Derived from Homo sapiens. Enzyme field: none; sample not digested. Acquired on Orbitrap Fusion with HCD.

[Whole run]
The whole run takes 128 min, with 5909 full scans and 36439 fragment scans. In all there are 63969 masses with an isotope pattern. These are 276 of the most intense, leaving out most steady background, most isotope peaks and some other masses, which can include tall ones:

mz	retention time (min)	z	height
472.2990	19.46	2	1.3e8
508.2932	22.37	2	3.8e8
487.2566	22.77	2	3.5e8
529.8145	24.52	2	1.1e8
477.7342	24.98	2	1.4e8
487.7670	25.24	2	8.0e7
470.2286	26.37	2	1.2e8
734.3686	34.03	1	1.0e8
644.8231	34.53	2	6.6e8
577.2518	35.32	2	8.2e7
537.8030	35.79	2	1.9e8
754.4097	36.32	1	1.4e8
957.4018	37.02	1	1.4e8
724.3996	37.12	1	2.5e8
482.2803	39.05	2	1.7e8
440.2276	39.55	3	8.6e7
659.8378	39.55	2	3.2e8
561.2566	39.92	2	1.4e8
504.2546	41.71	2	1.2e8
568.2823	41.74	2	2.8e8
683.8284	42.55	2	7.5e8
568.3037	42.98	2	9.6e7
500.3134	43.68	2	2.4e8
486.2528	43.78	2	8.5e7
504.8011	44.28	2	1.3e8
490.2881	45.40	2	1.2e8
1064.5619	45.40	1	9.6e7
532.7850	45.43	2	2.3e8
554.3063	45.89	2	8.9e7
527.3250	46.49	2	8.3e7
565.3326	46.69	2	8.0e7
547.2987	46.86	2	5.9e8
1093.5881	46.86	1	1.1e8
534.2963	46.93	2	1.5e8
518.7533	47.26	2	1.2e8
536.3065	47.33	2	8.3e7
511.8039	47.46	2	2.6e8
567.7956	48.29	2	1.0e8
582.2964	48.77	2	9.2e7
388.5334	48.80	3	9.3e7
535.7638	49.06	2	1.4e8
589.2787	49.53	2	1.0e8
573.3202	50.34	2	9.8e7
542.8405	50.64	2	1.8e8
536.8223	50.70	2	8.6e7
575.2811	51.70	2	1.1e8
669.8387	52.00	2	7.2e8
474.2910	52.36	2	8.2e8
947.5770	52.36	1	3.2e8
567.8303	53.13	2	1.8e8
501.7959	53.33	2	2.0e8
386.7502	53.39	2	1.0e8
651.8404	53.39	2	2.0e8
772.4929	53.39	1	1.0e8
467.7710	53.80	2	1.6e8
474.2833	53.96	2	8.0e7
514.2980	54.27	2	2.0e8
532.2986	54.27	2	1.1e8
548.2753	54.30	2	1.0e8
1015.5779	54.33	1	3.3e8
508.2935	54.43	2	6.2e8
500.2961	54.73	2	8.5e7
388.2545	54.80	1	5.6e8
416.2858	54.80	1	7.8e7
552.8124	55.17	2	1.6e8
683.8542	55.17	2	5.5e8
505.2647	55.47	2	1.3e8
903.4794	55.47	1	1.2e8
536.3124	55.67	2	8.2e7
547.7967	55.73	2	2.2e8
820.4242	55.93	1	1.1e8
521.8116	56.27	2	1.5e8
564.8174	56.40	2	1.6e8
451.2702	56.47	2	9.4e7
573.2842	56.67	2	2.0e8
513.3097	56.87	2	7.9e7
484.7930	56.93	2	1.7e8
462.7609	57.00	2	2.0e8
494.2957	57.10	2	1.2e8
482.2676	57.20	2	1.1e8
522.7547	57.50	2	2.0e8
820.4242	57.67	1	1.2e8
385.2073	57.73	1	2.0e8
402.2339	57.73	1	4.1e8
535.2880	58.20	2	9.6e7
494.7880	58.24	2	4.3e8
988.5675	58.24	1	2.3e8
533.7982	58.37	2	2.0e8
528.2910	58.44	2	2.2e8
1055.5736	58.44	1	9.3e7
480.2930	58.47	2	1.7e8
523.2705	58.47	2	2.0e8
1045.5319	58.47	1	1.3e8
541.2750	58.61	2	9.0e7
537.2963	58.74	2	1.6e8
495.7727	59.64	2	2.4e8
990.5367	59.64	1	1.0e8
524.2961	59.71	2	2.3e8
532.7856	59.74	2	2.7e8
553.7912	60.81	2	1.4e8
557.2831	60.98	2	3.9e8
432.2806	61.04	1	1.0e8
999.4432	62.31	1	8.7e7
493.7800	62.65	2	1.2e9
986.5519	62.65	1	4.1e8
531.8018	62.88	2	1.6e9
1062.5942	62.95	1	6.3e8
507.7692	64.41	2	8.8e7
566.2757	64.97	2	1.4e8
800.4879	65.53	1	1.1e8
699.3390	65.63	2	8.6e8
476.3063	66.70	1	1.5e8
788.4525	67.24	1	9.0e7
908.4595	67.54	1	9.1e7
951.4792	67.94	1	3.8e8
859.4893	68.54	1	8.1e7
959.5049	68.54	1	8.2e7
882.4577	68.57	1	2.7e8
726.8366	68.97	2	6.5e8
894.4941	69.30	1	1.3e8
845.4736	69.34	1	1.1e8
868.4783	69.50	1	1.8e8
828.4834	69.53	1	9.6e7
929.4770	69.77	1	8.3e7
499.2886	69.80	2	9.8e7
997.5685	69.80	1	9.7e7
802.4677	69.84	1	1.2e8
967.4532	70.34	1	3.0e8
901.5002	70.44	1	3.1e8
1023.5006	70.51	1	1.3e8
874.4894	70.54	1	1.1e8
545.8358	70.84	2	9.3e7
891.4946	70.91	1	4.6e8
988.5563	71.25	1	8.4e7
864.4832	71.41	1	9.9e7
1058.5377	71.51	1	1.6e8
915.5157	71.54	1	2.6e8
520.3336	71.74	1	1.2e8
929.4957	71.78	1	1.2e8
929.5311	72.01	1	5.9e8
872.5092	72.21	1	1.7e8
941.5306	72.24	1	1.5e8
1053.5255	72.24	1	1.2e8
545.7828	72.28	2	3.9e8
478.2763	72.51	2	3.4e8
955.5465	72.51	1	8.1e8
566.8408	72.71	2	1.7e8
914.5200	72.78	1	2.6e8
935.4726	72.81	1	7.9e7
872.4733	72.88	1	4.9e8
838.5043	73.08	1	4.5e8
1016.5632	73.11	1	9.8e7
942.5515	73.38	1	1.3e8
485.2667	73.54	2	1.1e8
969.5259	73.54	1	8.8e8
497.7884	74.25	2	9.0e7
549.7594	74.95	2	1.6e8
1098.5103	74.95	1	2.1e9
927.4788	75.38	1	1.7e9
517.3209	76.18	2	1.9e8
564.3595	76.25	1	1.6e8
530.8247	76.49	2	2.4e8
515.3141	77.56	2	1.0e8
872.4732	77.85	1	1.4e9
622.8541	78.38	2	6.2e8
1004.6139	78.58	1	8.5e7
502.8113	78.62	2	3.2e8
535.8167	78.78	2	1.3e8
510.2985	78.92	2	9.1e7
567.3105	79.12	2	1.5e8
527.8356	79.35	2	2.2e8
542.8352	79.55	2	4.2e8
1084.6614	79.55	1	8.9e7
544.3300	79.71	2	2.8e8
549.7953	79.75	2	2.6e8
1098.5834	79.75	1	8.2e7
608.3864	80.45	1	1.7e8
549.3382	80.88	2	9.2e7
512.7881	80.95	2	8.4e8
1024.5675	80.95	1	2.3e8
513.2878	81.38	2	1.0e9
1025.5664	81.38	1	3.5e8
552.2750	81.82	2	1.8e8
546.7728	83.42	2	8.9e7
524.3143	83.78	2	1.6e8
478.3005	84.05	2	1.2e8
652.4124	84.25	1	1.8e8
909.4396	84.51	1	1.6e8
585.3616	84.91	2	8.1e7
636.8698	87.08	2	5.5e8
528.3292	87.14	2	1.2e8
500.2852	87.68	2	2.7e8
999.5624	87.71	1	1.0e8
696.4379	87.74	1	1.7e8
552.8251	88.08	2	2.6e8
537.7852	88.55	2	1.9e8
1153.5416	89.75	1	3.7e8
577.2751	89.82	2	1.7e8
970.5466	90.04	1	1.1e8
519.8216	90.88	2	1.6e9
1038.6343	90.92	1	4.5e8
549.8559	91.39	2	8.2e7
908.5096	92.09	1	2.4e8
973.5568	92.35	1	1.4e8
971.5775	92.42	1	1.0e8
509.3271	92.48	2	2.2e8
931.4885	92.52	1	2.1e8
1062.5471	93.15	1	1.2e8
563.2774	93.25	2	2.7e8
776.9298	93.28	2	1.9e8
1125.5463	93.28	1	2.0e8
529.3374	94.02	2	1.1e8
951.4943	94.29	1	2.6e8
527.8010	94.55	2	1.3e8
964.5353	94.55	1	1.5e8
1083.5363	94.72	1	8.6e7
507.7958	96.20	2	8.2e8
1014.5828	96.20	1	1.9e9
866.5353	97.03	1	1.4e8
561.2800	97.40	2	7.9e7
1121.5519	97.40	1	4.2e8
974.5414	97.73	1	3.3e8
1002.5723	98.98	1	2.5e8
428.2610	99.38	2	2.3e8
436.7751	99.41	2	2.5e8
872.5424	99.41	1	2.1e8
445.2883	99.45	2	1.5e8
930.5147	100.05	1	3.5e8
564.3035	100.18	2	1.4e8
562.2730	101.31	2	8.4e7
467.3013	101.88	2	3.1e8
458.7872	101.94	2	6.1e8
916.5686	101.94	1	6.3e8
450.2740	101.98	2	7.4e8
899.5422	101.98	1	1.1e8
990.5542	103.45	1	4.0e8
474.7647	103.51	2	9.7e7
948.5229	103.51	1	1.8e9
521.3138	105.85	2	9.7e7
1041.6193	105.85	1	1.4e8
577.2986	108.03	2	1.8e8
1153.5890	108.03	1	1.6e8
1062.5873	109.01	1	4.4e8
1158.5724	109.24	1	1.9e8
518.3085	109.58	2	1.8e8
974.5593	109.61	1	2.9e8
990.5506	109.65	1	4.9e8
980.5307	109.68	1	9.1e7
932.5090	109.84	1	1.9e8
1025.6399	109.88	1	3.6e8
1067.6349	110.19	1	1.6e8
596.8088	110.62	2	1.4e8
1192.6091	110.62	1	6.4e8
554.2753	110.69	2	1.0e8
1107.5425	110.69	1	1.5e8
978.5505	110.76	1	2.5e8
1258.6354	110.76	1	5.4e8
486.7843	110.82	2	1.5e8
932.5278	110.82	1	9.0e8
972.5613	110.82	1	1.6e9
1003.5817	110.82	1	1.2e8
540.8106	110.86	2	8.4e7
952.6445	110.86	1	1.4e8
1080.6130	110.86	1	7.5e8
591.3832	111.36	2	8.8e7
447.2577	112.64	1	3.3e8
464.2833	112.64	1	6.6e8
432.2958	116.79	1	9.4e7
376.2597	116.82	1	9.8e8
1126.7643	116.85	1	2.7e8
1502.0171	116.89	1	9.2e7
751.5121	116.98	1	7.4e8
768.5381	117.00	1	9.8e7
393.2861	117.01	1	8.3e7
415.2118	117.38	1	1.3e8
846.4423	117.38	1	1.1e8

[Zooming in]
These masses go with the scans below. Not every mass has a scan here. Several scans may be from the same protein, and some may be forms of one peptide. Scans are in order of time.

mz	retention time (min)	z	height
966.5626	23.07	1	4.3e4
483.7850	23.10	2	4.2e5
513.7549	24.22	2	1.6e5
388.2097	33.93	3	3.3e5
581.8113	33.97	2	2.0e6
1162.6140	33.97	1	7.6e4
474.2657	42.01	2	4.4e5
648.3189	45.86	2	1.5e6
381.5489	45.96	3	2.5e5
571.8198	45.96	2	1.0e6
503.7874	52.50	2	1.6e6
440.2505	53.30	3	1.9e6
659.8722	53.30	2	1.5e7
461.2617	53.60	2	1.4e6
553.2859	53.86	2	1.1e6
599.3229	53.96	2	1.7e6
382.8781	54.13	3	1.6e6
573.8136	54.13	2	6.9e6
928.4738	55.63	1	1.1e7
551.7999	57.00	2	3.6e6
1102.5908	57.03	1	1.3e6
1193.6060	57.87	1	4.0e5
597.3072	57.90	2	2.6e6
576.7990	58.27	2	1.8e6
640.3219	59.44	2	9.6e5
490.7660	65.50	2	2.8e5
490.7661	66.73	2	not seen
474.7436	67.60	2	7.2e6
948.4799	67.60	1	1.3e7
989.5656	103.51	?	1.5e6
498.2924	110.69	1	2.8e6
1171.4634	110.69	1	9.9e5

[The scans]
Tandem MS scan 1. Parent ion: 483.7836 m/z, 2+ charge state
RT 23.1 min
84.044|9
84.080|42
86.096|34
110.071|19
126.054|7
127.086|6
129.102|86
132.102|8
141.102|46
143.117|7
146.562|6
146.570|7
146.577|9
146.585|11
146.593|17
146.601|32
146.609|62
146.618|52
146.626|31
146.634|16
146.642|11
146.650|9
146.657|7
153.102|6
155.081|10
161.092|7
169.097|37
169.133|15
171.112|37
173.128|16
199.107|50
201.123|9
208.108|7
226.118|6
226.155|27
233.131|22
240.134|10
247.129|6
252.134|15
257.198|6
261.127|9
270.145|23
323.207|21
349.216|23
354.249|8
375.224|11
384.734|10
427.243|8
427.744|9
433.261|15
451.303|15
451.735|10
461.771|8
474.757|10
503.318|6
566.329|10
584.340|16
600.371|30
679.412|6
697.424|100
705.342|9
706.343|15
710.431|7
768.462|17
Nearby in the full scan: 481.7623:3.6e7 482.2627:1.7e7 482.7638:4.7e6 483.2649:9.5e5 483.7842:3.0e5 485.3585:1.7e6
Ions assigned: 132.102: y1 +I, 247.129: y2 +D, 375.224: y3 +K, 503.318: y4 +K, 600.371: y5 +P, 697.424: y6 +P, 349.216: y6++, 768.462: y7 +A, 384.734: y7++, 433.261: y8++ +P, 199.107: b2 +TP, 270.145: b3 +A, 679.412: y6-H2O, 252.134: b3-H2O, 171.112: a2, 323.207: int(PPK), 354.249: int(PKK), 451.303: int(PPKK), 566.329: int(PPKKD), 84.080: immonium K-NH3, 86.096: immonium L/I
Rank 1: TPAPPKKDI, probability 99%
Protein: ATP-dependent RNA helicase DDX39A (DDX39A, O00148)

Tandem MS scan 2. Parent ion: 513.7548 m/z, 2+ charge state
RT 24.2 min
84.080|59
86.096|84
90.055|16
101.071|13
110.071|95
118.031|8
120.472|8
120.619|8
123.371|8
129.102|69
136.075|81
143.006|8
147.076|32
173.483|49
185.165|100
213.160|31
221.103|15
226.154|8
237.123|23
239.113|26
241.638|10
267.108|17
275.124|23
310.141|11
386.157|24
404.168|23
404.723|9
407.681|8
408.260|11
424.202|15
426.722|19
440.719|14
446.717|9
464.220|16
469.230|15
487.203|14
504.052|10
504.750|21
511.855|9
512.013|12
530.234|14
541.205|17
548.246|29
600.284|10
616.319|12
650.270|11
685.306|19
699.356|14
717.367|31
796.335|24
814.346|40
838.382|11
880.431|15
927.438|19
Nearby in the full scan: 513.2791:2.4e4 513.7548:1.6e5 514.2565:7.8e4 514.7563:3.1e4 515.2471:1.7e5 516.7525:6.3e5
Ions assigned: 90.055: y1 +A, 147.076: y2 +G, 310.141: y3 +Y, 548.246: y5 +HT, 685.306: y6 +H, 814.346: y7 +E, 407.681: y7++, 927.438: y8 +L, 464.220: y8++, 213.160: b2 +VL, 616.319: b5 +EHH, 717.367: b6 +T, 880.431: b7 +Y, 440.719: b7++, 469.230: b8++ +G, 530.234: y5-H2O, 796.335: y7-H2O, 699.356: b6-H2O, 185.165: a2, 504.750: prec-H2O++, 221.103: int(HT-H2O), 239.113: int(HT), 267.108: int(EH), 275.124: int(HH), 386.157: int(EHH-H2O), 404.168: int(EHH), 86.096: immonium L/I, 110.071: immonium H, 136.075: immonium Y
Rank 1: VLEHHTYGA, probability 99%
Protein: GPI-anchor transamidase component GPAA1 (GPAA1, O43292)

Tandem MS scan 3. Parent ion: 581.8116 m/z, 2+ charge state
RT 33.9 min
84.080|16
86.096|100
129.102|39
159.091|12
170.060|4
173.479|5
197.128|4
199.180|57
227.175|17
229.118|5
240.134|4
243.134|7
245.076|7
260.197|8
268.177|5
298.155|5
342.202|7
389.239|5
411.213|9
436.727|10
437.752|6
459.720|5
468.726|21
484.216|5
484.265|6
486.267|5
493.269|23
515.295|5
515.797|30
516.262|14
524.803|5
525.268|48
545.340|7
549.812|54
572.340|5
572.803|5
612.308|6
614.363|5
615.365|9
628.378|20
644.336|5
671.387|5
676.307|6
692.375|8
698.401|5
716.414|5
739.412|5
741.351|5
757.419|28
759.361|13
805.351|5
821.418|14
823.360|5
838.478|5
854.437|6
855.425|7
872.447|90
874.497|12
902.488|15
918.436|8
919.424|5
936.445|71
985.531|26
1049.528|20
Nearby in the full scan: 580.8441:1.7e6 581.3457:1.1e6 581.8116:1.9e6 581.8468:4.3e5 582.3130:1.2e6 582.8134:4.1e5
Ions assigned: 389.239: y3 +KEL, 545.340: y4 +R, 692.375: y5 +M(+15.99), 821.418: y6 +E, 411.213: y6++, 936.445: y7 +D, 468.726: y7++, 1049.528: y8 +L, 525.268: y8++, 227.175: b2 +IL, 342.202: b3 +D, 516.262: b8++, 243.134: y2-H2O, 628.378: y5-CH4SO, 757.419: y6-CH4SO, 872.447: y7-CH4SO, 918.436: y7-H2O, 919.424: y7-NH3, 436.727: y7-CH4SO++, 459.720: y7-H2O++, 985.531: y8-CH4SO, 493.269: y8-CH4SO++, 838.478: b7-CH4SO, 199.180: a2, 549.812: prec-CH4SO++, 572.803: prec-H2O++, 229.118: int(LD), 245.076: int(DE), 84.080: immonium K-NH3, 86.096: immonium L/I
Rank 1: ILDEM(+15.99)RKEL, probability 99%
Protein: Protein enabled homolog (ENAH, Q8N8S7)

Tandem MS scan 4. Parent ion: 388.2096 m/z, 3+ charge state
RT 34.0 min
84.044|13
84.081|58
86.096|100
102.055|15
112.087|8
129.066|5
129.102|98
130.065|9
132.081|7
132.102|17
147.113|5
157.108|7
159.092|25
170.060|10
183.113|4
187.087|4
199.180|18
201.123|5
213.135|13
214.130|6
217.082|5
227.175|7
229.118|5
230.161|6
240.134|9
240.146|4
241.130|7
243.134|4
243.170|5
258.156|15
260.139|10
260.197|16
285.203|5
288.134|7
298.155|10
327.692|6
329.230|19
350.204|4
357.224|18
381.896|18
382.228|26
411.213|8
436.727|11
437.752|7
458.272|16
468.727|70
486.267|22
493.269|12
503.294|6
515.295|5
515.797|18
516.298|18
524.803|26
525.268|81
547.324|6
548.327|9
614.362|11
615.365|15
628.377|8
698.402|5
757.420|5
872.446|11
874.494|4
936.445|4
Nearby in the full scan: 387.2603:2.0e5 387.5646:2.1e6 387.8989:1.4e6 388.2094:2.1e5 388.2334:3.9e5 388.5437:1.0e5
Same neutral mass as scan 3, in a different charge state and at about the same time. Recurring here: scan 3's b2, y6++, y7, y7++ and y8++.
Ions assigned: 132.102: y1 +L, 411.213: y6++, 936.445: y7 +D, 468.727: y7++, 525.268: y8++ +L, 227.175: b2 +IL, 243.134: y2-H2O, 628.377: y5-CH4SO, 757.420: y6-CH4SO, 872.446: y7-CH4SO, 436.727: y7-CH4SO++, 493.269: y8-CH4SO++, 199.180: a2, 84.044: immonium E-H2O, 84.081: immonium K-NH3, 86.096: immonium L/I, 102.055: immonium E, 112.087: immonium R-NH3
Rank 1: ILDEM(+15.99)RKEL, probability 99%
Protein: Protein enabled homolog (ENAH, Q8N8S7)
Looks chimeric with: RTVEKTWKL/3 at m/z 387.56, with 258.156: b2, 260.197: y2, 357.224: b3, 486.267: b4, 547.324: y4, 614.362: b5

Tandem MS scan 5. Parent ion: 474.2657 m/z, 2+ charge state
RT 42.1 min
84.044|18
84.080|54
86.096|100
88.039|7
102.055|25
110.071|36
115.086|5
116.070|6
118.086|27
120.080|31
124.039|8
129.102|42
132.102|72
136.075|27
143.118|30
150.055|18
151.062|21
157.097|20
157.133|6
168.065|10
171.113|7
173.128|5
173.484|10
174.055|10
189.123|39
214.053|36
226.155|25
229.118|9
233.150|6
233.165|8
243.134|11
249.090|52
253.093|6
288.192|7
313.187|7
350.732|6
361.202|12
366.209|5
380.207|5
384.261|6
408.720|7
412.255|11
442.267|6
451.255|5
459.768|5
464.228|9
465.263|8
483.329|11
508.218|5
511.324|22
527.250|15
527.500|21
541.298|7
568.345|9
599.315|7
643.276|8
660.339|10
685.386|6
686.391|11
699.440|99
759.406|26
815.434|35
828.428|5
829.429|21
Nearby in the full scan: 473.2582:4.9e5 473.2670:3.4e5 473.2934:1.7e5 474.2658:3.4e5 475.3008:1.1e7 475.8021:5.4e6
Ions assigned: 132.102: y1 +L, 189.123: y2 +G, 288.192: y3 +V, 699.440: y7, 249.090: b2 +TM(+15.99), 660.339: b6, 759.406: b7 +V, 380.207: b7++, 408.720: b8++ +G, 171.113: y2-H2O, 442.267: prec-CH4SO++, 465.263: prec-H2O++, 313.187: int(PKS), 412.255: int(PKSV), 511.324: int(PKSVV), 568.345: int(PKSVVG), 84.080: immonium K-NH3, 86.096: immonium L/I
Rank 1: TM(+15.99)PKSVVGL, probability 98%
Protein: Histone-lysine N-methyltransferase EHMT1 (EHMT1, Q9H9B1)

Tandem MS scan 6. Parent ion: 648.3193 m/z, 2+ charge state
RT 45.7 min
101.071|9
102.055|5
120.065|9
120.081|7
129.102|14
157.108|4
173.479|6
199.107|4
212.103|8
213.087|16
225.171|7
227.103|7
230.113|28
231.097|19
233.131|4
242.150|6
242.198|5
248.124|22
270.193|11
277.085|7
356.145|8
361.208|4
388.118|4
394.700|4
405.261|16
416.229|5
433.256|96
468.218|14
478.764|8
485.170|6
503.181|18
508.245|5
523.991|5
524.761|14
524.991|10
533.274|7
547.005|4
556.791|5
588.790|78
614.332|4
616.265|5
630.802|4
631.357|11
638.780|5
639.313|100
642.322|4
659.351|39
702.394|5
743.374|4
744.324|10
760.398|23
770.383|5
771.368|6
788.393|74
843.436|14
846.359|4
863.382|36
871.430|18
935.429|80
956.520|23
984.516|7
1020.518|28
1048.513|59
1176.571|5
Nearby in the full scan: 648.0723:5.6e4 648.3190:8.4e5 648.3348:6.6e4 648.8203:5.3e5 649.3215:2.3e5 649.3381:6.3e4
Ions assigned: 120.065: y1 +T, 248.124: y2 +Q, 361.208: y3 +I, 508.245: y4 +M(+15.99), 863.382: y7 +PEE, 270.193: b2 +RI, 433.256: b3 +Y, 659.351: b5 +PE, 788.393: b6 +E, 394.700: b6++, 935.429: b7 +M(+15.99), 468.218: b7++, 1048.513: b8 +I, 524.761: b8++, 1176.571: b9 +Q, 588.790: b9++, 102.055: y1-H2O, 230.113: y2-H2O, 231.097: y2-NH3, 846.359: y7-NH3, 416.229: b3-NH3, 642.322: b5-NH3, 770.383: b6-H2O, 771.368: b6-NH3, 871.430: b7-CH4SO, 984.516: b8-CH4SO, 242.198: a2, 405.261: a3, 631.357: a5, 760.398: a6, 1020.518: a8, 639.313: prec-H2O++, 199.107: int(PE-CO), 227.103: int(PE), 242.150: int(IQ), 277.085: int(EM(+15.99)), 356.145: int(PEE), 503.181: int(PEEM(+15.99)), 616.265: int(PEEM(+15.99)I), 744.324: int(PEEM(+15.99)IQ), 101.071: immonium Q
Rank 1: RIYPEEM(+15.99)IQT, probability 99%
Protein: V-type proton ATPase subunit B, brain isoform (ATP6V1B2, P21281) (or a close relative)

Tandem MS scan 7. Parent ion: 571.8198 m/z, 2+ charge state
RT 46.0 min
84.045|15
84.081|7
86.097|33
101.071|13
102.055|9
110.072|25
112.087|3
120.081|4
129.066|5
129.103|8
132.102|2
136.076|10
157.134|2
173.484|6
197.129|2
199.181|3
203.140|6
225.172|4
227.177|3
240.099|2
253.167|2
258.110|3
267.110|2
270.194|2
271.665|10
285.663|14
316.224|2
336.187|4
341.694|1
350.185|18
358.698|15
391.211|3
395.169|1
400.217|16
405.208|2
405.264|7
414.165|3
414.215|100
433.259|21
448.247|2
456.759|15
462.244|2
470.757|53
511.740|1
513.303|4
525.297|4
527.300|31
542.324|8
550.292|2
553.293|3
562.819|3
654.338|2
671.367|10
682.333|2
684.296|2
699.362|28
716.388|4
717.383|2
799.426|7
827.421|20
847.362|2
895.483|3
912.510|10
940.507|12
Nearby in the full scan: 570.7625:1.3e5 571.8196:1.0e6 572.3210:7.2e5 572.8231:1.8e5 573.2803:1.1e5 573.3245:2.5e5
Ions assigned: 203.140: y2 +LA, 316.224: y3 +L, 270.194: b2 +RL, 433.259: b3 +Y, 285.663: b4++ +H, 699.362: b5 +E, 350.185: b5++, 827.421: b6 +Q, 414.215: b6++, 940.507: b7 +L, 470.757: b7++, 527.300: b8++ +L, 253.167: b2-NH3, 553.293: b4-NH3, 682.333: b5-NH3, 405.208: b6-H2O++, 462.244: b7-NH3++, 405.264: a3, 671.367: a5, 799.426: a6, 912.510: a7, 562.819: prec-H2O++, 199.181: int(LL-CO), 227.177: int(LL), 240.099: int(EQ-H2O), 258.110: int(EQ), 267.110: int(HE), 395.169: int(HEQ), 84.045: immonium E-H2O, 86.097: immonium L/I, 101.071: immonium Q, 102.055: immonium E, 110.072: immonium H, 112.087: immonium R-NH3, 136.076: immonium Y
Rank 1: RLYHEQLLA, probability 99%
Protein: Consortin (CNST, Q6PJW8)

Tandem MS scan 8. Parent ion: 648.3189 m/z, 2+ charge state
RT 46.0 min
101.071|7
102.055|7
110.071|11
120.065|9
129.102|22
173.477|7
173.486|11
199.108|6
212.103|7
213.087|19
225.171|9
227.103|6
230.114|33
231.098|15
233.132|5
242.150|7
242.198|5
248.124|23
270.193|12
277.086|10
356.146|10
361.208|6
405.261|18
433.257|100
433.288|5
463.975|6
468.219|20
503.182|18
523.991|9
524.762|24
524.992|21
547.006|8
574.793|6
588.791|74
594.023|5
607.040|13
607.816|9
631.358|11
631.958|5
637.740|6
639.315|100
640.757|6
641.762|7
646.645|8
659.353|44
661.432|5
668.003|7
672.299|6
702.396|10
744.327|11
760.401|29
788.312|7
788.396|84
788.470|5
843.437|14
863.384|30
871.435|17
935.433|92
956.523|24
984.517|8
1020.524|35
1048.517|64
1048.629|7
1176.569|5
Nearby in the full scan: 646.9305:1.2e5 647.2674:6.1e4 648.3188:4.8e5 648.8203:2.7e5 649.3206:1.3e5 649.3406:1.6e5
The same precursor as scan 6 and at about the same time. Shared peaks include scan 6's b8, b8++, b9, b9++, y1, y2, y3 and y7.
Ions assigned: 120.065: y1 +T, 248.124: y2 +Q, 361.208: y3 +I, 863.384: y7, 270.193: b2 +RI, 433.257: b3 +Y, 659.353: b5 +PE, 788.396: b6 +E, 935.433: b7 +M(+15.99), 468.219: b7++, 1048.517: b8 +I, 524.762: b8++, 1176.569: b9 +Q, 588.791: b9++, 102.055: y1-H2O, 230.114: y2-H2O, 231.098: y2-NH3, 871.435: b7-CH4SO, 984.517: b8-CH4SO, 242.198: a2, 405.261: a3, 631.358: a5, 760.401: a6, 1020.524: a8, 639.315: prec-H2O++, 199.108: int(PE-CO), 227.103: int(PE), 242.150: int(IQ), 277.086: int(EM(+15.99)), 356.146: int(PEE), 503.182: int(PEEM(+15.99)), 744.327: int(PEEM(+15.99)IQ), 101.071: immonium Q
Rank 1: RIYPEEM(+15.99)IQT, probability 99%
Protein: V-type proton ATPase subunit B, brain isoform (ATP6V1B2, P21281) (or a close relative)

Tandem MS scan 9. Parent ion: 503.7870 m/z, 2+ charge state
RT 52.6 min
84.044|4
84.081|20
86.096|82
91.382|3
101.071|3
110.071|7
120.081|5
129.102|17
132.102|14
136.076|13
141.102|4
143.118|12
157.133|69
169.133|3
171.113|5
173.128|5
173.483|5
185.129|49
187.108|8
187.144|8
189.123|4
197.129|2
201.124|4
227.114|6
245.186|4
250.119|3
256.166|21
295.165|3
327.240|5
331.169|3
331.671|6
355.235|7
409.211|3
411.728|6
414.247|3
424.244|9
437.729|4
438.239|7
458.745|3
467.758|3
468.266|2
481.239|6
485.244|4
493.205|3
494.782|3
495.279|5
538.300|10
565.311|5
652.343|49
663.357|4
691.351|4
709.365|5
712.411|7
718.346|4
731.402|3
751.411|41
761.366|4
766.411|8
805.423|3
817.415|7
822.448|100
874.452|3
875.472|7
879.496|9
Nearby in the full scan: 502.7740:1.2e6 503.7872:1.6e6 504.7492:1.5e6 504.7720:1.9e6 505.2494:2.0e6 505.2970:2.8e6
Ions assigned: 132.102: y1 +L, 295.165: y2 +Y, 409.211: y3 +N, 565.311: y4 +R, 652.343: y5 +S, 751.411: y6 +V, 822.448: y7 +A, 411.728: y7++, 468.266: y8++ +L, 185.129: b2 +AL, 256.166: b3 +A, 355.235: b4 +V, 712.411: b7 +SRN, 875.472: b8 +Y, 438.239: b8++, 805.423: y7-NH3, 157.133: a2, 327.240: a4, 494.782: prec-H2O++, 495.279: prec-NH3++, 143.118: int(AV-CO), 171.113: int(AV), 187.108: int(VS), 414.247: int(AVSR), 86.096: immonium L/I, 136.076: immonium Y
Rank 1: ALAVSRNYL, probability 99%
Protein: V-type proton ATPase subunit B, brain isoform (ATP6V1B2, P21281)

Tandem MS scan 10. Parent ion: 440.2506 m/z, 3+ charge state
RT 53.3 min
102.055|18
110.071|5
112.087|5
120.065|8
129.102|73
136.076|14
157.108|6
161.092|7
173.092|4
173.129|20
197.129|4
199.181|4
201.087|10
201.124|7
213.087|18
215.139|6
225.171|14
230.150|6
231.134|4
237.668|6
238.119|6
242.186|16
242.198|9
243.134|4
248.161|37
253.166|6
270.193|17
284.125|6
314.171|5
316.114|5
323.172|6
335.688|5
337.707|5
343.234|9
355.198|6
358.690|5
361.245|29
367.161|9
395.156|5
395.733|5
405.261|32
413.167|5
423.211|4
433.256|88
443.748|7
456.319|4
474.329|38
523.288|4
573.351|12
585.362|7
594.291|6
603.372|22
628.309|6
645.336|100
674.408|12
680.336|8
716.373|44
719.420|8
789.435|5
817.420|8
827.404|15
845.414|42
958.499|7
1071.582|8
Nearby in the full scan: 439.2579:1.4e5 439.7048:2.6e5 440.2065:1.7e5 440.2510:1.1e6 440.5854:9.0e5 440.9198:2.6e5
Ions assigned: 120.065: y1 +T, 248.161: y2 +K, 361.245: y3 +I, 474.329: y4 +I, 237.668: y4++, 603.372: y5 +E, 674.408: y6 +A, 337.707: y6++, 789.435: y7 +D, 443.748: y8++ +P, 270.193: b2 +RL, 433.256: b3 +Y, 645.336: b5 +PD, 323.172: b5++, 716.373: b6 +A, 358.690: b6++, 845.414: b7 +E, 423.211: b7++, 958.499: b8 +I, 1071.582: b9 +I, 102.055: y1-H2O, 230.150: y2-H2O, 231.134: y2-NH3, 343.234: y3-H2O, 456.319: y4-H2O, 585.362: y5-H2O, 253.166: b2-NH3, 628.309: b5-NH3, 827.404: b7-H2O, 242.198: a2, 405.261: a3, 817.420: a7, 173.092: int(AE-CO), 201.087: int(AE), 213.087: int(PD), 215.139: int(EI-CO), 242.186: int(IK), 243.134: int(EI), 284.125: int(PDA), 314.171: int(AEI), 316.114: int(DAE), 413.167: int(PDAE), 112.087: immonium R-NH3, 136.076: immonium Y
Rank 1: RLYPDAEIIKT, probability 99%
Protein: Histone-lysine N-methyltransferase NSD3 (NSD3, Q9BZ95)

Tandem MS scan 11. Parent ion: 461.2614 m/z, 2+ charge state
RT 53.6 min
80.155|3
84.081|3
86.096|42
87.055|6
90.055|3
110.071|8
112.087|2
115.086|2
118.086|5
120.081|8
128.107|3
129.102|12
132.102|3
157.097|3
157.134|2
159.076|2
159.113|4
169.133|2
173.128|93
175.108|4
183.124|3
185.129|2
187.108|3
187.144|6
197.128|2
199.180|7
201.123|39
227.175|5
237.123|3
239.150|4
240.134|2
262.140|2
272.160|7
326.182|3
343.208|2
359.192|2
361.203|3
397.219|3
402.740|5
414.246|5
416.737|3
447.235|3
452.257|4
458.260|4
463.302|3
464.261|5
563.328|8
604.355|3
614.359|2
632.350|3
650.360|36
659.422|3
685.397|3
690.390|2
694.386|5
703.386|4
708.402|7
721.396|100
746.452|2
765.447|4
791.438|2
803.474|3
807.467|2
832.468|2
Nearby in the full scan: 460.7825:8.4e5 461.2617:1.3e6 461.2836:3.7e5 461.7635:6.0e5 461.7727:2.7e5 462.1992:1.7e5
Ions assigned: 90.055: y1 +A, 237.123: y2 +F, 464.261: y4 +RA, 563.328: y5 +V, 650.360: y6 +S, 721.396: y7 +A, 361.203: y7++, 201.123: b2 +SL, 272.160: b3 +A, 359.192: b4 +S, 458.260: b5 +V, 614.359: b6 +R, 685.397: b7 +A, 832.468: b8 +F, 416.737: b8++, 447.235: y4-NH3, 632.350: y6-H2O, 703.386: y7-H2O, 173.128: a2, 452.257: prec-H2O++, 157.134: int(LA-CO), 159.076: int(AS), 159.113: int(SV-CO), 185.129: int(LA), 187.108: int(SV), 343.208: int(SVR), 414.246: int(ASVR), 86.096: immonium L/I, 112.087: immonium R-NH3, 120.081: immonium F
Rank 1: SLASVRAFA, probability 99%
Protein: Dehydrogenase/reductase SDR family member 13 (DHRS13, Q6UX07)
Looks chimeric with: LLVHPVSGV/2 at m/z 460.78, with 118.086: y1, 175.108: y2, 227.175: b2, 262.140: y3, 463.302: b4, 659.422: b6, 694.386: y7, 746.452: b7, 803.474: b8, 807.467: y8

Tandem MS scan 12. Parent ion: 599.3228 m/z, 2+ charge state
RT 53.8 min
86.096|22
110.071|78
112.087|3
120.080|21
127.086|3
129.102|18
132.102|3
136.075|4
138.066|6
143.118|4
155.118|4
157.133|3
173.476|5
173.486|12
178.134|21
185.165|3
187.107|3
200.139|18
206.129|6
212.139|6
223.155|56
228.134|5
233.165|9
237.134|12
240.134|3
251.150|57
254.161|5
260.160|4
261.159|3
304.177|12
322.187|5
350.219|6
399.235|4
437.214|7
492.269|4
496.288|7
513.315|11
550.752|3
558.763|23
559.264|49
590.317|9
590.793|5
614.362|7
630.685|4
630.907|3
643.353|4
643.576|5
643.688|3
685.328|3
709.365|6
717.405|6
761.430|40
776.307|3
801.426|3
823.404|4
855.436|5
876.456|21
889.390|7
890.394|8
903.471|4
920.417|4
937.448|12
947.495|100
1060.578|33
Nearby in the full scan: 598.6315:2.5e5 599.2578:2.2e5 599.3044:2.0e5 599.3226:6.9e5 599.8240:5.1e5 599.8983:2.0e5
Ions assigned: 260.160: y2 +LQ, 513.315: y4 +PR, 614.362: y5 +T, 761.430: y6 +F, 876.456: y7 +D, 947.495: y8 +A, 1060.578: y9 +L, 251.150: b2 +HL, 322.187: b3 +A, 437.214: b4 +D, 685.328: b6 +FT, 399.235: y3-NH3, 496.288: y4-NH3, 304.177: b3-H2O, 223.155: a2, 590.317: prec-H2O++, 254.161: int(PR), 86.096: immonium L/I, 110.071: immonium H, 112.087: immonium R-NH3, 120.080: immonium F
Rank 1: HLADFTPRLQ, probability 99%
Protein: DnaJ homolog subfamily C member 13 (DNAJC13, O75165)

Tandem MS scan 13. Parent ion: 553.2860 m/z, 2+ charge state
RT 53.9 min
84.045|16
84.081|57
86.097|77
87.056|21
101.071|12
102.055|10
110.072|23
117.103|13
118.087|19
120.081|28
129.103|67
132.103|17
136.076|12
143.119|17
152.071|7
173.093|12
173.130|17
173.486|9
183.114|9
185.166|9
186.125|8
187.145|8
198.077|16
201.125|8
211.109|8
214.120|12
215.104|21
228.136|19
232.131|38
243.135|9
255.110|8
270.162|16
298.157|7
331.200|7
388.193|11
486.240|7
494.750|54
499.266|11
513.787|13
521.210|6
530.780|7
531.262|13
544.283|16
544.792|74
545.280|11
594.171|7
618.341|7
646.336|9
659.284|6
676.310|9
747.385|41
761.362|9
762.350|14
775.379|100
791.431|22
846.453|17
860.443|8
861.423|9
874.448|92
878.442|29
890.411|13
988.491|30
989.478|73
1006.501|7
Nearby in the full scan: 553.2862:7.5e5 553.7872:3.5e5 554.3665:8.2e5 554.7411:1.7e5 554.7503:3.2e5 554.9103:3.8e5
Ions assigned: 118.087: y1 +V, 232.131: y2 +N, 331.200: y3 +V, 878.442: y7, 1006.501: y8 +Q, 228.136: b2 +VQ, 499.266: b4 +DR, 646.336: b5 +F, 775.379: b6 +E, 388.193: b6++, 874.448: b7 +V, 988.491: b8 +N, 494.750: b8++, 214.120: y2-H2O, 215.104: y2-NH3, 861.423: y7-NH3, 989.478: y8-NH3, 211.109: b2-NH3, 486.240: b8-NH3++, 618.341: a5, 747.385: a6, 846.453: a7, 544.283: prec-H2O++, 84.045: immonium E-H2O, 87.056: immonium N, 101.071: immonium Q, 102.055: immonium E, 120.081: immonium F
Rank 1: VQDRFEVNV, probability 99%
Protein: ATP-dependent RNA helicase DDX39A (DDX39A, O00148)

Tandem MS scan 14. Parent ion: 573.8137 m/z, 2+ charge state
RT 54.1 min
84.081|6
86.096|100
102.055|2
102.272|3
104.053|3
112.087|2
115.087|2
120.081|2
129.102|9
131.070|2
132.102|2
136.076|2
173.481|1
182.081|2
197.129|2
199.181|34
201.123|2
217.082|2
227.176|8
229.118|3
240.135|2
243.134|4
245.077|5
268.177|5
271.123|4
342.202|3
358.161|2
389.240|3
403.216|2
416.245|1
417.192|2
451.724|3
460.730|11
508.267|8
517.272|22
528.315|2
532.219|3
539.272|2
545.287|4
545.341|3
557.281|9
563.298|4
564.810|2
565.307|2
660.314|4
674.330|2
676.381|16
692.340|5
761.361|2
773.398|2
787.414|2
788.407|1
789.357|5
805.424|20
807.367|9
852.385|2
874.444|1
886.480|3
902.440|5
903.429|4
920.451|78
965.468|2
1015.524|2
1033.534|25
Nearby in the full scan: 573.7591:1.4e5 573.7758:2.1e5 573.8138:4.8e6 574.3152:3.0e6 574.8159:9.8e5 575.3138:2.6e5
Against scan 4, this peptide measures about 15.99 Da lighter. Recurring here: that scan's b2 and y1. Shifted by that mass, divided by the ion's charge: that scan's y6++ to 403.216, y7 to 920.451, y7++ to 460.730, y8++ to 517.272.
Ions assigned: 132.102: y1 +L, 389.240: y3 +KE, 545.341: y4 +R, 676.381: y5 +M, 805.424: y6 +E, 403.216: y6++, 920.451: y7 +D, 460.730: y7++, 1033.534: y8 +L, 517.272: y8++, 227.176: b2 +IL, 342.202: b3 +D, 886.480: b7, 1015.524: b8 +E, 508.267: b8++, 243.134: y2-H2O, 528.315: y4-NH3, 787.414: y6-H2O, 902.440: y7-H2O, 903.429: y7-NH3, 451.724: y7-H2O++, 199.181: a2, 564.810: prec-H2O++, 201.123: int(LD-CO), 217.082: int(DE-CO), 229.118: int(LD), 245.077: int(DE), 358.161: int(LDE), 416.245: int(MRK), 417.192: int(EMR), 532.219: int(DEMR), 545.287: int(EMRK), 84.081: immonium K-NH3, 86.096: immonium L/I, 102.055: immonium E, 104.053: immonium M, 112.087: immonium R-NH3, 565.307: prec-H2O++ 13C
Rank 1: ILDEMRKEL, probability 99%
Protein: Protein enabled homolog (ENAH, Q8N8S7)

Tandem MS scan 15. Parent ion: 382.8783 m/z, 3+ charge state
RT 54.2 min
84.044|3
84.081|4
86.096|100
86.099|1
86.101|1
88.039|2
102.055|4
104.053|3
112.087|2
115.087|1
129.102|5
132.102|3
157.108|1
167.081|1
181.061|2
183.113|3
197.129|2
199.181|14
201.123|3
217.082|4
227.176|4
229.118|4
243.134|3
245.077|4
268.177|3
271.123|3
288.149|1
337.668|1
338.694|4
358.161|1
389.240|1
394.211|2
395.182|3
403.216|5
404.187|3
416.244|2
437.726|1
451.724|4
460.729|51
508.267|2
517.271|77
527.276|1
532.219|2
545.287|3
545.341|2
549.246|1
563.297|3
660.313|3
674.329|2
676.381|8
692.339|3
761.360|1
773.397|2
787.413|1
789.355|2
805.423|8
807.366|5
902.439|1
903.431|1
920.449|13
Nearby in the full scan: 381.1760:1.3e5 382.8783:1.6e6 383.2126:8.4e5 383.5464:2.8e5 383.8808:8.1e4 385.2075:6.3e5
Same neutral mass as scan 14, in a different charge state and at about the same time. The peaks in common include scan 14's y3, y4, y5, y6, y6++, y7, y7++ and y8++.
Ions assigned: 132.102: y1 +L, 389.240: y3 +KE, 545.341: y4 +R, 676.381: y5 +M, 338.694: y5++, 805.423: y6 +E, 403.216: y6++, 920.449: y7 +D, 460.729: y7++, 517.271: y8++ +L, 227.176: b2 +IL, 508.267: b8++, 243.134: y2-H2O, 787.413: y6-H2O, 394.211: y6-H2O++, 902.439: y7-H2O, 903.431: y7-NH3, 451.724: y7-H2O++, 199.181: a2, 201.123: int(LD-CO), 217.082: int(DE-CO), 229.118: int(LD), 245.077: int(DE), 288.149: int(MR), 358.161: int(LDE), 416.244: int(MRK), 532.219: int(DEMR), 545.287: int(EMRK), 84.044: immonium E-H2O, 84.081: immonium K-NH3, 86.096: immonium L/I, 88.039: immonium D, 102.055: immonium E, 104.053: immonium M, 112.087: immonium R-NH3
Rank 1: ILDEMRKEL, probability 99%
Protein: Protein enabled homolog (ENAH, Q8N8S7)

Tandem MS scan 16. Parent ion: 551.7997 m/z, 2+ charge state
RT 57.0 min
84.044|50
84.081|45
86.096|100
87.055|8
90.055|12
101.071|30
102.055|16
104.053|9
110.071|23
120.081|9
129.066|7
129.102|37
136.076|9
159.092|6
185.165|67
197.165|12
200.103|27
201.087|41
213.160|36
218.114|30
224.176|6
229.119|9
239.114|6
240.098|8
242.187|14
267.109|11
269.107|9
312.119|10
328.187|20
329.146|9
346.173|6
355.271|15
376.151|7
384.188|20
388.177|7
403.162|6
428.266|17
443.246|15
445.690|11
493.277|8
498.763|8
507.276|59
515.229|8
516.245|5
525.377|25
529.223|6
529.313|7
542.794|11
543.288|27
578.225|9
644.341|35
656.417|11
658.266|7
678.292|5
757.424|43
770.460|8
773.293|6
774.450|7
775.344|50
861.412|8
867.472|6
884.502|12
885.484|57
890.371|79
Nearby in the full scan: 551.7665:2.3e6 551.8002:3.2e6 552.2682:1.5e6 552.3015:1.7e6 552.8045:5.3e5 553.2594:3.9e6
Ions assigned: 90.055: y1 +A, 578.225: y5, 861.412: y8 +IGL, 242.187: b2 +KL, 355.271: b3 +I, 525.377: b5 +GL, 656.417: b6 +M, 770.460: b7 +N, 884.502: b8 +N, 507.276: b9++ +E, 201.087: y2-H2O, 224.176: b2-H2O, 867.472: b8-NH3, 498.763: b9-NH3++, 542.794: prec-H2O++, 543.288: prec-NH3++, 84.044: immonium E-H2O, 84.081: immonium K-NH3, 86.096: immonium L/I, 87.055: immonium N, 102.055: immonium E, 104.053: immonium M
Rank 1: KLIGLMNNEA, probability 99%
Protein: Serine/threonine-protein kinase VRK2 (VRK2, Q86Y07)
Looks chimeric with: LVDPYMHEV/2 at m/z 551.77, with 213.160: b2, 328.187: b3, 384.188: y3, 515.229: y4, 678.292: y5, 775.344: y6, 890.371: y7

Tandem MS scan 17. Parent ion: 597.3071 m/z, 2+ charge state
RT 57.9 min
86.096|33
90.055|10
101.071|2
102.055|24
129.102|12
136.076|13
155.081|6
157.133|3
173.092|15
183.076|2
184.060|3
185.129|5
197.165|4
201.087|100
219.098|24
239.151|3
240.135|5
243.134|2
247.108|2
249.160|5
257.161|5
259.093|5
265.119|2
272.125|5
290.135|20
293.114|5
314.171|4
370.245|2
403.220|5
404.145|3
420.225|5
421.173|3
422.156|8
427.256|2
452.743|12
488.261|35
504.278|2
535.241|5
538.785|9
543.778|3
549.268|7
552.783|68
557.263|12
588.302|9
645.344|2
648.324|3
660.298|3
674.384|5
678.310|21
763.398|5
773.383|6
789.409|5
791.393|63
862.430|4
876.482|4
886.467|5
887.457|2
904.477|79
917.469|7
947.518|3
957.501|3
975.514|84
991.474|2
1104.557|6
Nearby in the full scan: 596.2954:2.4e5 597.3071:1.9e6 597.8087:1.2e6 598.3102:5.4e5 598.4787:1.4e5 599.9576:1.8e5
Ions assigned: 90.055: y1 +A, 219.098: y2 +E, 290.135: y3 +A, 403.220: y4 +L, 645.344: y6 +EL, 257.161: b2 +KQ, 420.225: b3 +Y, 549.268: b4 +E, 678.310: b5 +E, 791.393: b6 +L, 904.477: b7 +L, 452.743: b7++, 975.514: b8 +A, 488.261: b8++, 1104.557: b9 +E, 552.783: b9++, 201.087: y2-H2O, 272.125: y3-H2O, 239.151: b2-H2O, 240.135: b2-NH3, 660.298: b5-H2O, 773.383: b6-H2O, 886.467: b7-H2O, 887.457: b7-NH3, 957.501: b8-H2O, 543.778: b9-H2O++, 763.398: a6, 876.482: a7, 947.518: a8, 588.302: prec-H2O++, 157.133: int(LA-CO), 185.129: int(LA), 243.134: int(EL), 259.093: int(EE), 265.119: int(YE-CO), 293.114: int(YE), 314.171: int(LAE), 404.145: int(YEE-H2O), 421.173: int(QYE), 422.156: int(YEE), 427.256: int(ELLA), 535.241: int(YEEL), 86.096: immonium L/I, 101.071: immonium Q, 102.055: immonium E, 136.076: immonium Y
Rank 1: KQYEELLAEA, probability 99%
Protein: Histone-lysine N-methyltransferase NSD3 (NSD3, Q9BZ95)

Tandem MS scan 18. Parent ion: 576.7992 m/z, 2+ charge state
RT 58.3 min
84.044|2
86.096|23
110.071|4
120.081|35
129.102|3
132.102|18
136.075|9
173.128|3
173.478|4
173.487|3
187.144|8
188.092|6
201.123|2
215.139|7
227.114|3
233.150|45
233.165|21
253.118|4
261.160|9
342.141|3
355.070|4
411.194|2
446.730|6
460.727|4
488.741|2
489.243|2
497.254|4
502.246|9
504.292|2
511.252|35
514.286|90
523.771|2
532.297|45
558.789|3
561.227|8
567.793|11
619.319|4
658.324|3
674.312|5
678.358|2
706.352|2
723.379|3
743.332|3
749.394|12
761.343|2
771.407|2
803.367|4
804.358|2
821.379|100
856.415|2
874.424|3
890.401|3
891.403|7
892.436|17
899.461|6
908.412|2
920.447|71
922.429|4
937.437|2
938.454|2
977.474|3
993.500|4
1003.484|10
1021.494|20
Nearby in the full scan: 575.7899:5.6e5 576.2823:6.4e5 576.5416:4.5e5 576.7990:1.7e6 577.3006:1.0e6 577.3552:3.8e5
Ions assigned: 132.102: y1 +L, 233.150: y2 +T, 892.436: y8, 261.160: b2 +FL, 504.292: b4 +SR, 619.319: b5 +D, 706.352: b6 +S, 821.379: b7 +D, 411.194: b7++, 920.447: b8 +V, 460.727: b8++, 1021.494: b9 +T, 511.252: b9++, 215.139: y2-H2O, 874.424: y8-H2O, 803.367: b7-H2O, 804.358: b7-NH3, 1003.484: b9-H2O, 502.246: b9-H2O++, 233.165: a2, 678.358: a6, 993.500: a9, 567.793: prec-H2O++, 173.128: int(LS-CO), 201.123: int(LS), 86.096: immonium L/I, 120.081: immonium F
Rank 1: FLSRDSDVTL, probability 99%
Protein: Histone-lysine N-methyltransferase EHMT1 (EHMT1, Q9H9B1)

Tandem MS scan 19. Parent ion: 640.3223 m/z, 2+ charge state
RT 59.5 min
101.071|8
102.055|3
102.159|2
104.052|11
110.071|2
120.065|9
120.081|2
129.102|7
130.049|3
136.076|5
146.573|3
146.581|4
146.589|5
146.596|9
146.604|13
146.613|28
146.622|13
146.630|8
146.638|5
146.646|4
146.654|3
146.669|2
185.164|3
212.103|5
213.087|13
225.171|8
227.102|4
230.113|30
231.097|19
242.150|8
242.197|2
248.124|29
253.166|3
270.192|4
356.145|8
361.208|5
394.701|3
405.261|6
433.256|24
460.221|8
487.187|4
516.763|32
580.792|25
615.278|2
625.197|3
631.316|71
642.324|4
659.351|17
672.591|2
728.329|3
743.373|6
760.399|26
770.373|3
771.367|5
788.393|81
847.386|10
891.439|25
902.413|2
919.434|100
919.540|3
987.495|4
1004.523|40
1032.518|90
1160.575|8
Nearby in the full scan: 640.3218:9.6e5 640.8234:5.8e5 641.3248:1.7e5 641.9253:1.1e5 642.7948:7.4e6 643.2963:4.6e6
Relative to scan 8, this peptide measures about 15.99 Da lighter. Recurring here: scan 8's b2, b3, b5, b6, y1, y2 and y3. Moved by the same mass, divided by the ion's charge: scan 8's b7 to 919.434, b7++ to 460.221, b8 to 1032.518, b8++ to 516.763, b9 to 1160.575.
Ions assigned: 120.065: y1 +T, 248.124: y2 +Q, 361.208: y3 +I, 847.386: y7, 270.192: b2 +RI, 433.256: b3 +Y, 659.351: b5 +PE, 788.393: b6 +E, 394.701: b6++, 919.434: b7 +M, 460.221: b7++, 1032.518: b8 +I, 516.763: b8++, 1160.575: b9 +Q, 580.792: b9++, 102.055: y1-H2O, 230.113: y2-H2O, 231.097: y2-NH3, 253.166: b2-NH3, 642.324: b5-NH3, 771.367: b6-NH3, 902.413: b7-NH3, 242.197: a2, 405.261: a3, 760.399: a6, 891.439: a7, 1004.523: a8, 631.316: prec-H2O++, 227.102: int(PE), 242.150: int(IQ), 356.145: int(PEE), 487.187: int(PEEM), 728.329: int(PEEMIQ), 101.071: immonium Q, 104.052: immonium M, 136.076: immonium Y
Rank 1: RIYPEEMIQT, probability 99%
Protein: V-type proton ATPase subunit B, brain isoform (ATP6V1B2, P21281) (or a close relative)

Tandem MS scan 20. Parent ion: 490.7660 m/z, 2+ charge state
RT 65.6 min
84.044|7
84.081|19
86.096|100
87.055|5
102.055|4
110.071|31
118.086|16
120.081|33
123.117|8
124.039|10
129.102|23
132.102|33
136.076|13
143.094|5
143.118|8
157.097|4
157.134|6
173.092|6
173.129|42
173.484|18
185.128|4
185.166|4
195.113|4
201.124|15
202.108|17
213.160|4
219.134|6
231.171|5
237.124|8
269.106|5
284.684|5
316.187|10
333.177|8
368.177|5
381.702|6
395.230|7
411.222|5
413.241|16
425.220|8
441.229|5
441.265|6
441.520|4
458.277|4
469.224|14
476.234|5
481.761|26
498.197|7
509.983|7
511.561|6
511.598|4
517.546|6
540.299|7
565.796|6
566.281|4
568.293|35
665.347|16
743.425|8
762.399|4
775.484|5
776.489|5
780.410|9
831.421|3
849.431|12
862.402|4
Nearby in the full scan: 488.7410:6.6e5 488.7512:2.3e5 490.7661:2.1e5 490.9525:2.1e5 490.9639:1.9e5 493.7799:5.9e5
Ions assigned: 132.102: y1 +L, 219.134: y2 +S, 316.187: y3 +P, 413.241: y4 +P, 780.410: y7 +MHV, 201.124: b2 +SL, 469.224: b4 +MH, 568.293: b5 +V, 665.347: b6 +P, 333.177: b6++, 762.399: b7 +P, 381.702: b7++, 849.431: b8 +S, 425.220: b8++, 395.230: y4-H2O, 831.421: b8-H2O, 173.129: a2, 441.229: a4, 540.299: a5, 481.761: prec-H2O++, 195.113: int(PP), 269.106: int(MH), 368.177: int(MHV), 86.096: immonium L/I, 110.071: immonium H
Rank 1: SLMHVPPSL, probability 99%
Protein: TIP41-like protein (TIPRL, O75663)

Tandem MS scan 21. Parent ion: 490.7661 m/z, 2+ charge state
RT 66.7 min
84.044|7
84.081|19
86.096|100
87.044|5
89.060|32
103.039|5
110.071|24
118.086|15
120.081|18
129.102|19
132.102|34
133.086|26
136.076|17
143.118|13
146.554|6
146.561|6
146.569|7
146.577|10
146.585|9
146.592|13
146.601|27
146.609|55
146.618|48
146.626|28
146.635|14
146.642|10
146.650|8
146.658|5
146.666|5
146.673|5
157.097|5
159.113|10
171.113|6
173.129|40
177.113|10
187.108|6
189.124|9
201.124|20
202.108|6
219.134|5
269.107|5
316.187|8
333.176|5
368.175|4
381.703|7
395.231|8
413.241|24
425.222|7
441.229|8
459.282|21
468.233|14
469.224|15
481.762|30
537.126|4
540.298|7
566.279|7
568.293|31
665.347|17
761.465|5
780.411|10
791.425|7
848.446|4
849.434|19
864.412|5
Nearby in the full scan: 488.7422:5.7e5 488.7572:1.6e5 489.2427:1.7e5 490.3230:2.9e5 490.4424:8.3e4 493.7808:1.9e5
The same precursor as scan 20. Recurring here: scan 20's b7++, b8, b8++, y1, y2, y3, y4 and y7.
Ions assigned: 132.102: y1 +L, 219.134: y2 +S, 316.187: y3 +P, 413.241: y4 +P, 780.411: y7 +MHV, 201.124: b2 +SL, 469.224: b4 +MH, 568.293: b5 +V, 665.347: b6 +P, 333.176: b6++, 381.703: b7++ +P, 849.434: b8 +S, 425.222: b8++, 395.231: y4-H2O, 173.129: a2, 441.229: a4, 540.298: a5, 481.762: prec-H2O++, 269.107: int(MH), 368.175: int(MHV), 86.096: immonium L/I, 110.071: immonium H
Rank 1: SLMHVPPSL, probability 99%
Protein: TIP41-like protein (TIPRL, O75663)

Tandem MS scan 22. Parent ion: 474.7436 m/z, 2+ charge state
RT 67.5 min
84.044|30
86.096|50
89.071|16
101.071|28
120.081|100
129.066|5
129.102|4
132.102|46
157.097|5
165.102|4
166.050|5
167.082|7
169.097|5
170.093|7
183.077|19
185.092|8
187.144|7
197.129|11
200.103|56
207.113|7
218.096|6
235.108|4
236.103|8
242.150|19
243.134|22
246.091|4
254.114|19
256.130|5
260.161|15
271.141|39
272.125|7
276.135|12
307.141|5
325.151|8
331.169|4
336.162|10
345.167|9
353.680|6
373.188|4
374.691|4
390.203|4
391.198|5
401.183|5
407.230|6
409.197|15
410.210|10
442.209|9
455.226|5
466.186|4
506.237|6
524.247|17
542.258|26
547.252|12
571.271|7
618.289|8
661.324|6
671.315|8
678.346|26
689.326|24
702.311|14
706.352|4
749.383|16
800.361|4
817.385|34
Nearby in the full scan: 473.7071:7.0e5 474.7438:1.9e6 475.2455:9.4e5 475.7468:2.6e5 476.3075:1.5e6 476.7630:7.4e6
Ions assigned: 132.102: y1 +L, 260.161: y2 +Q, 407.230: y3 +F, 678.346: y6 +PSS, 749.383: y7 +A, 200.103: b2 +AQ, 271.141: b3 +A, 455.226: b5 +PS, 542.258: b6 +S, 689.326: b7 +F, 817.385: b8 +Q, 242.150: y2-H2O, 243.134: y2-NH3, 390.203: y3-NH3, 661.324: y6-NH3, 183.077: b2-NH3, 254.114: b3-NH3, 524.247: b6-H2O, 671.315: b7-H2O, 800.361: b8-NH3, 157.097: int(PS-CO), 167.082: int(PS-H2O), 169.097: int(AP), 185.092: int(PS), 207.113: int(SF-CO), 235.108: int(SF), 256.130: int(APS), 272.125: int(PSS), 276.135: int(FQ), 547.252: int(PSSFQ), 84.044: immonium Q-NH3, 86.096: immonium L/I, 101.071: immonium Q, 120.081: immonium F
Rank 1: AQAPSSFQL, probability 99%
Protein: C-1-tetrahydrofolate synthase, cytoplasmic (MTHFD1, P11586)

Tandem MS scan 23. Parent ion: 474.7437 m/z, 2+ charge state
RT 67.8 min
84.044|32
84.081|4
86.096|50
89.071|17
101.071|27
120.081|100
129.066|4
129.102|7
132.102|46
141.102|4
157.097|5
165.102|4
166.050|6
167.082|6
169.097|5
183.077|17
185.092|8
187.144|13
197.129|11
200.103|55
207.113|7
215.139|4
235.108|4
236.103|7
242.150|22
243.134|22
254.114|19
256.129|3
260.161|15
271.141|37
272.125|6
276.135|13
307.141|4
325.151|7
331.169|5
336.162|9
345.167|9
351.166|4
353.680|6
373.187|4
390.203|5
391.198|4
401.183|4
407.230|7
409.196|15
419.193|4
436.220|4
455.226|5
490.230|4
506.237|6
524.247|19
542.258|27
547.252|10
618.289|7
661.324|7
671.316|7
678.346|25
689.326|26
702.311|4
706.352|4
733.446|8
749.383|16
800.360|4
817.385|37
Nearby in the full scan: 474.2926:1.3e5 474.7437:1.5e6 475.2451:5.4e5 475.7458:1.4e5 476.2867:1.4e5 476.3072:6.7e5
Same precursor as scan 22 and at about the same time. The peaks in common include scan 22's b6, b7, b8, y1, y2, y3, y6 and y7.
Ions assigned: 132.102: y1 +L, 260.161: y2 +Q, 407.230: y3 +F, 678.346: y6 +PSS, 749.383: y7 +A, 200.103: b2 +AQ, 271.141: b3 +A, 455.226: b5 +PS, 542.258: b6 +S, 689.326: b7 +F, 817.385: b8 +Q, 242.150: y2-H2O, 243.134: y2-NH3, 390.203: y3-NH3, 661.324: y6-NH3, 183.077: b2-NH3, 254.114: b3-NH3, 351.166: b4-NH3, 524.247: b6-H2O, 671.316: b7-H2O, 800.360: b8-NH3, 141.102: int(AP-CO), 157.097: int(PS-CO), 167.082: int(PS-H2O), 169.097: int(AP), 185.092: int(PS), 207.113: int(SF-CO), 235.108: int(SF), 256.129: int(APS), 272.125: int(PSS), 276.135: int(FQ), 419.193: int(PSSF), 547.252: int(PSSFQ), 84.044: immonium Q-NH3, 86.096: immonium L/I, 101.071: immonium Q, 120.081: immonium F
Rank 1: AQAPSSFQL, probability 99%
Protein: C-1-tetrahydrofolate synthase, cytoplasmic (MTHFD1, P11586)

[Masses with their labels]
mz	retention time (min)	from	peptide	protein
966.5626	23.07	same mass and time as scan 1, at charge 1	TPAPPKKDI	DDX39A
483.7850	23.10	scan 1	TPAPPKKDI	DDX39A
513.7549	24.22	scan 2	VLEHHTYGA	GPAA1
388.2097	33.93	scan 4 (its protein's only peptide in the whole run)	ILDEM(+15.99)RKEL	ENAH (rests on one peptide)
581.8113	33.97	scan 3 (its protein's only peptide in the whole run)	ILDEM(+15.99)RKEL	ENAH (rests on one peptide)
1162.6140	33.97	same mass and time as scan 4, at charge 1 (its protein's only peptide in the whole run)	ILDEM(+15.99)RKEL	ENAH (rests on one peptide)
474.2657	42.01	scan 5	TM(+15.99)PKSVVGL	EHMT1
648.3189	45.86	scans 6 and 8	RIYPEEM(+15.99)IQT	ATP6V1B2 (or a close relative)
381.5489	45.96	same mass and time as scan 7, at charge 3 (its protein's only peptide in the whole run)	RLYHEQLLA	CNST (rests on one peptide)
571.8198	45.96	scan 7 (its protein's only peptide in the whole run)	RLYHEQLLA	CNST (rests on one peptide)
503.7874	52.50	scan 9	ALAVSRNYL	ATP6V1B2
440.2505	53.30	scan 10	RLYPDAEIIKT	NSD3
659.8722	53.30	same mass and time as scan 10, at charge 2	RLYPDAEIIKT	NSD3
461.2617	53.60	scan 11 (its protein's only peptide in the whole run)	SLASVRAFA	DHRS13 (rests on one peptide)
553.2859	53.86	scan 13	VQDRFEVNV	DDX39A
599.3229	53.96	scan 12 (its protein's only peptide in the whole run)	HLADFTPRLQ	DNAJC13 (rests on one peptide)
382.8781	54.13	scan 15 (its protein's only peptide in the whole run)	ILDEMRKEL	ENAH (rests on one peptide)
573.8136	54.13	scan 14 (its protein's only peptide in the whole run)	ILDEMRKEL	ENAH (rests on one peptide)
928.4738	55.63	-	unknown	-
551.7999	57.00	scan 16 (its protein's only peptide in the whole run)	KLIGLMNNEA	VRK2 (rests on one peptide)
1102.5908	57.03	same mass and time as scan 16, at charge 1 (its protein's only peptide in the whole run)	KLIGLMNNEA	VRK2 (rests on one peptide)
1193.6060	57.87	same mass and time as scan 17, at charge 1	KQYEELLAEA	NSD3
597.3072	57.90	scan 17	KQYEELLAEA	NSD3
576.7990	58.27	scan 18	FLSRDSDVTL	EHMT1
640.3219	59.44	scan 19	RIYPEEMIQT	ATP6V1B2 (or a close relative)
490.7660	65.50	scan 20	SLMHVPPSL	TIPRL
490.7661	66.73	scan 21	SLMHVPPSL	TIPRL
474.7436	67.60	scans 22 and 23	AQAPSSFQL	MTHFD1
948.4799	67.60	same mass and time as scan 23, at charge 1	AQAPSSFQL	MTHFD1
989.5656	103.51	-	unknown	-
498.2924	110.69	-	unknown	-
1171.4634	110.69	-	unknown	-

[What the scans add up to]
- Scans 1 and 13: 2 peptides of ATP-dependent RNA helicase DDX39A (DDX39A, O00148). These scans cover residues 26-34 and 402-410 of its 427 residues.
- Scans 5 and 18: 2 peptides of Histone-lysine N-methyltransferase EHMT1 (EHMT1, Q9H9B1). These scans cover residues 206-214 and 958-967 of its 1298 residues.
- Scans 6, 8, 9 and 19: 2 peptides of V-type proton ATPase subunit B, brain isoform (ATP6V1B2, P21281). These scans cover residues 32-40 and 163-172 of its 511 residues. 1 of the peptides could also come from a close relative.
- Scans 10 and 17: 2 peptides of Histone-lysine N-methyltransferase NSD3 (NSD3, Q9BZ95). These scans cover residues 334-343 and 1142-1152 of its 1437 residues.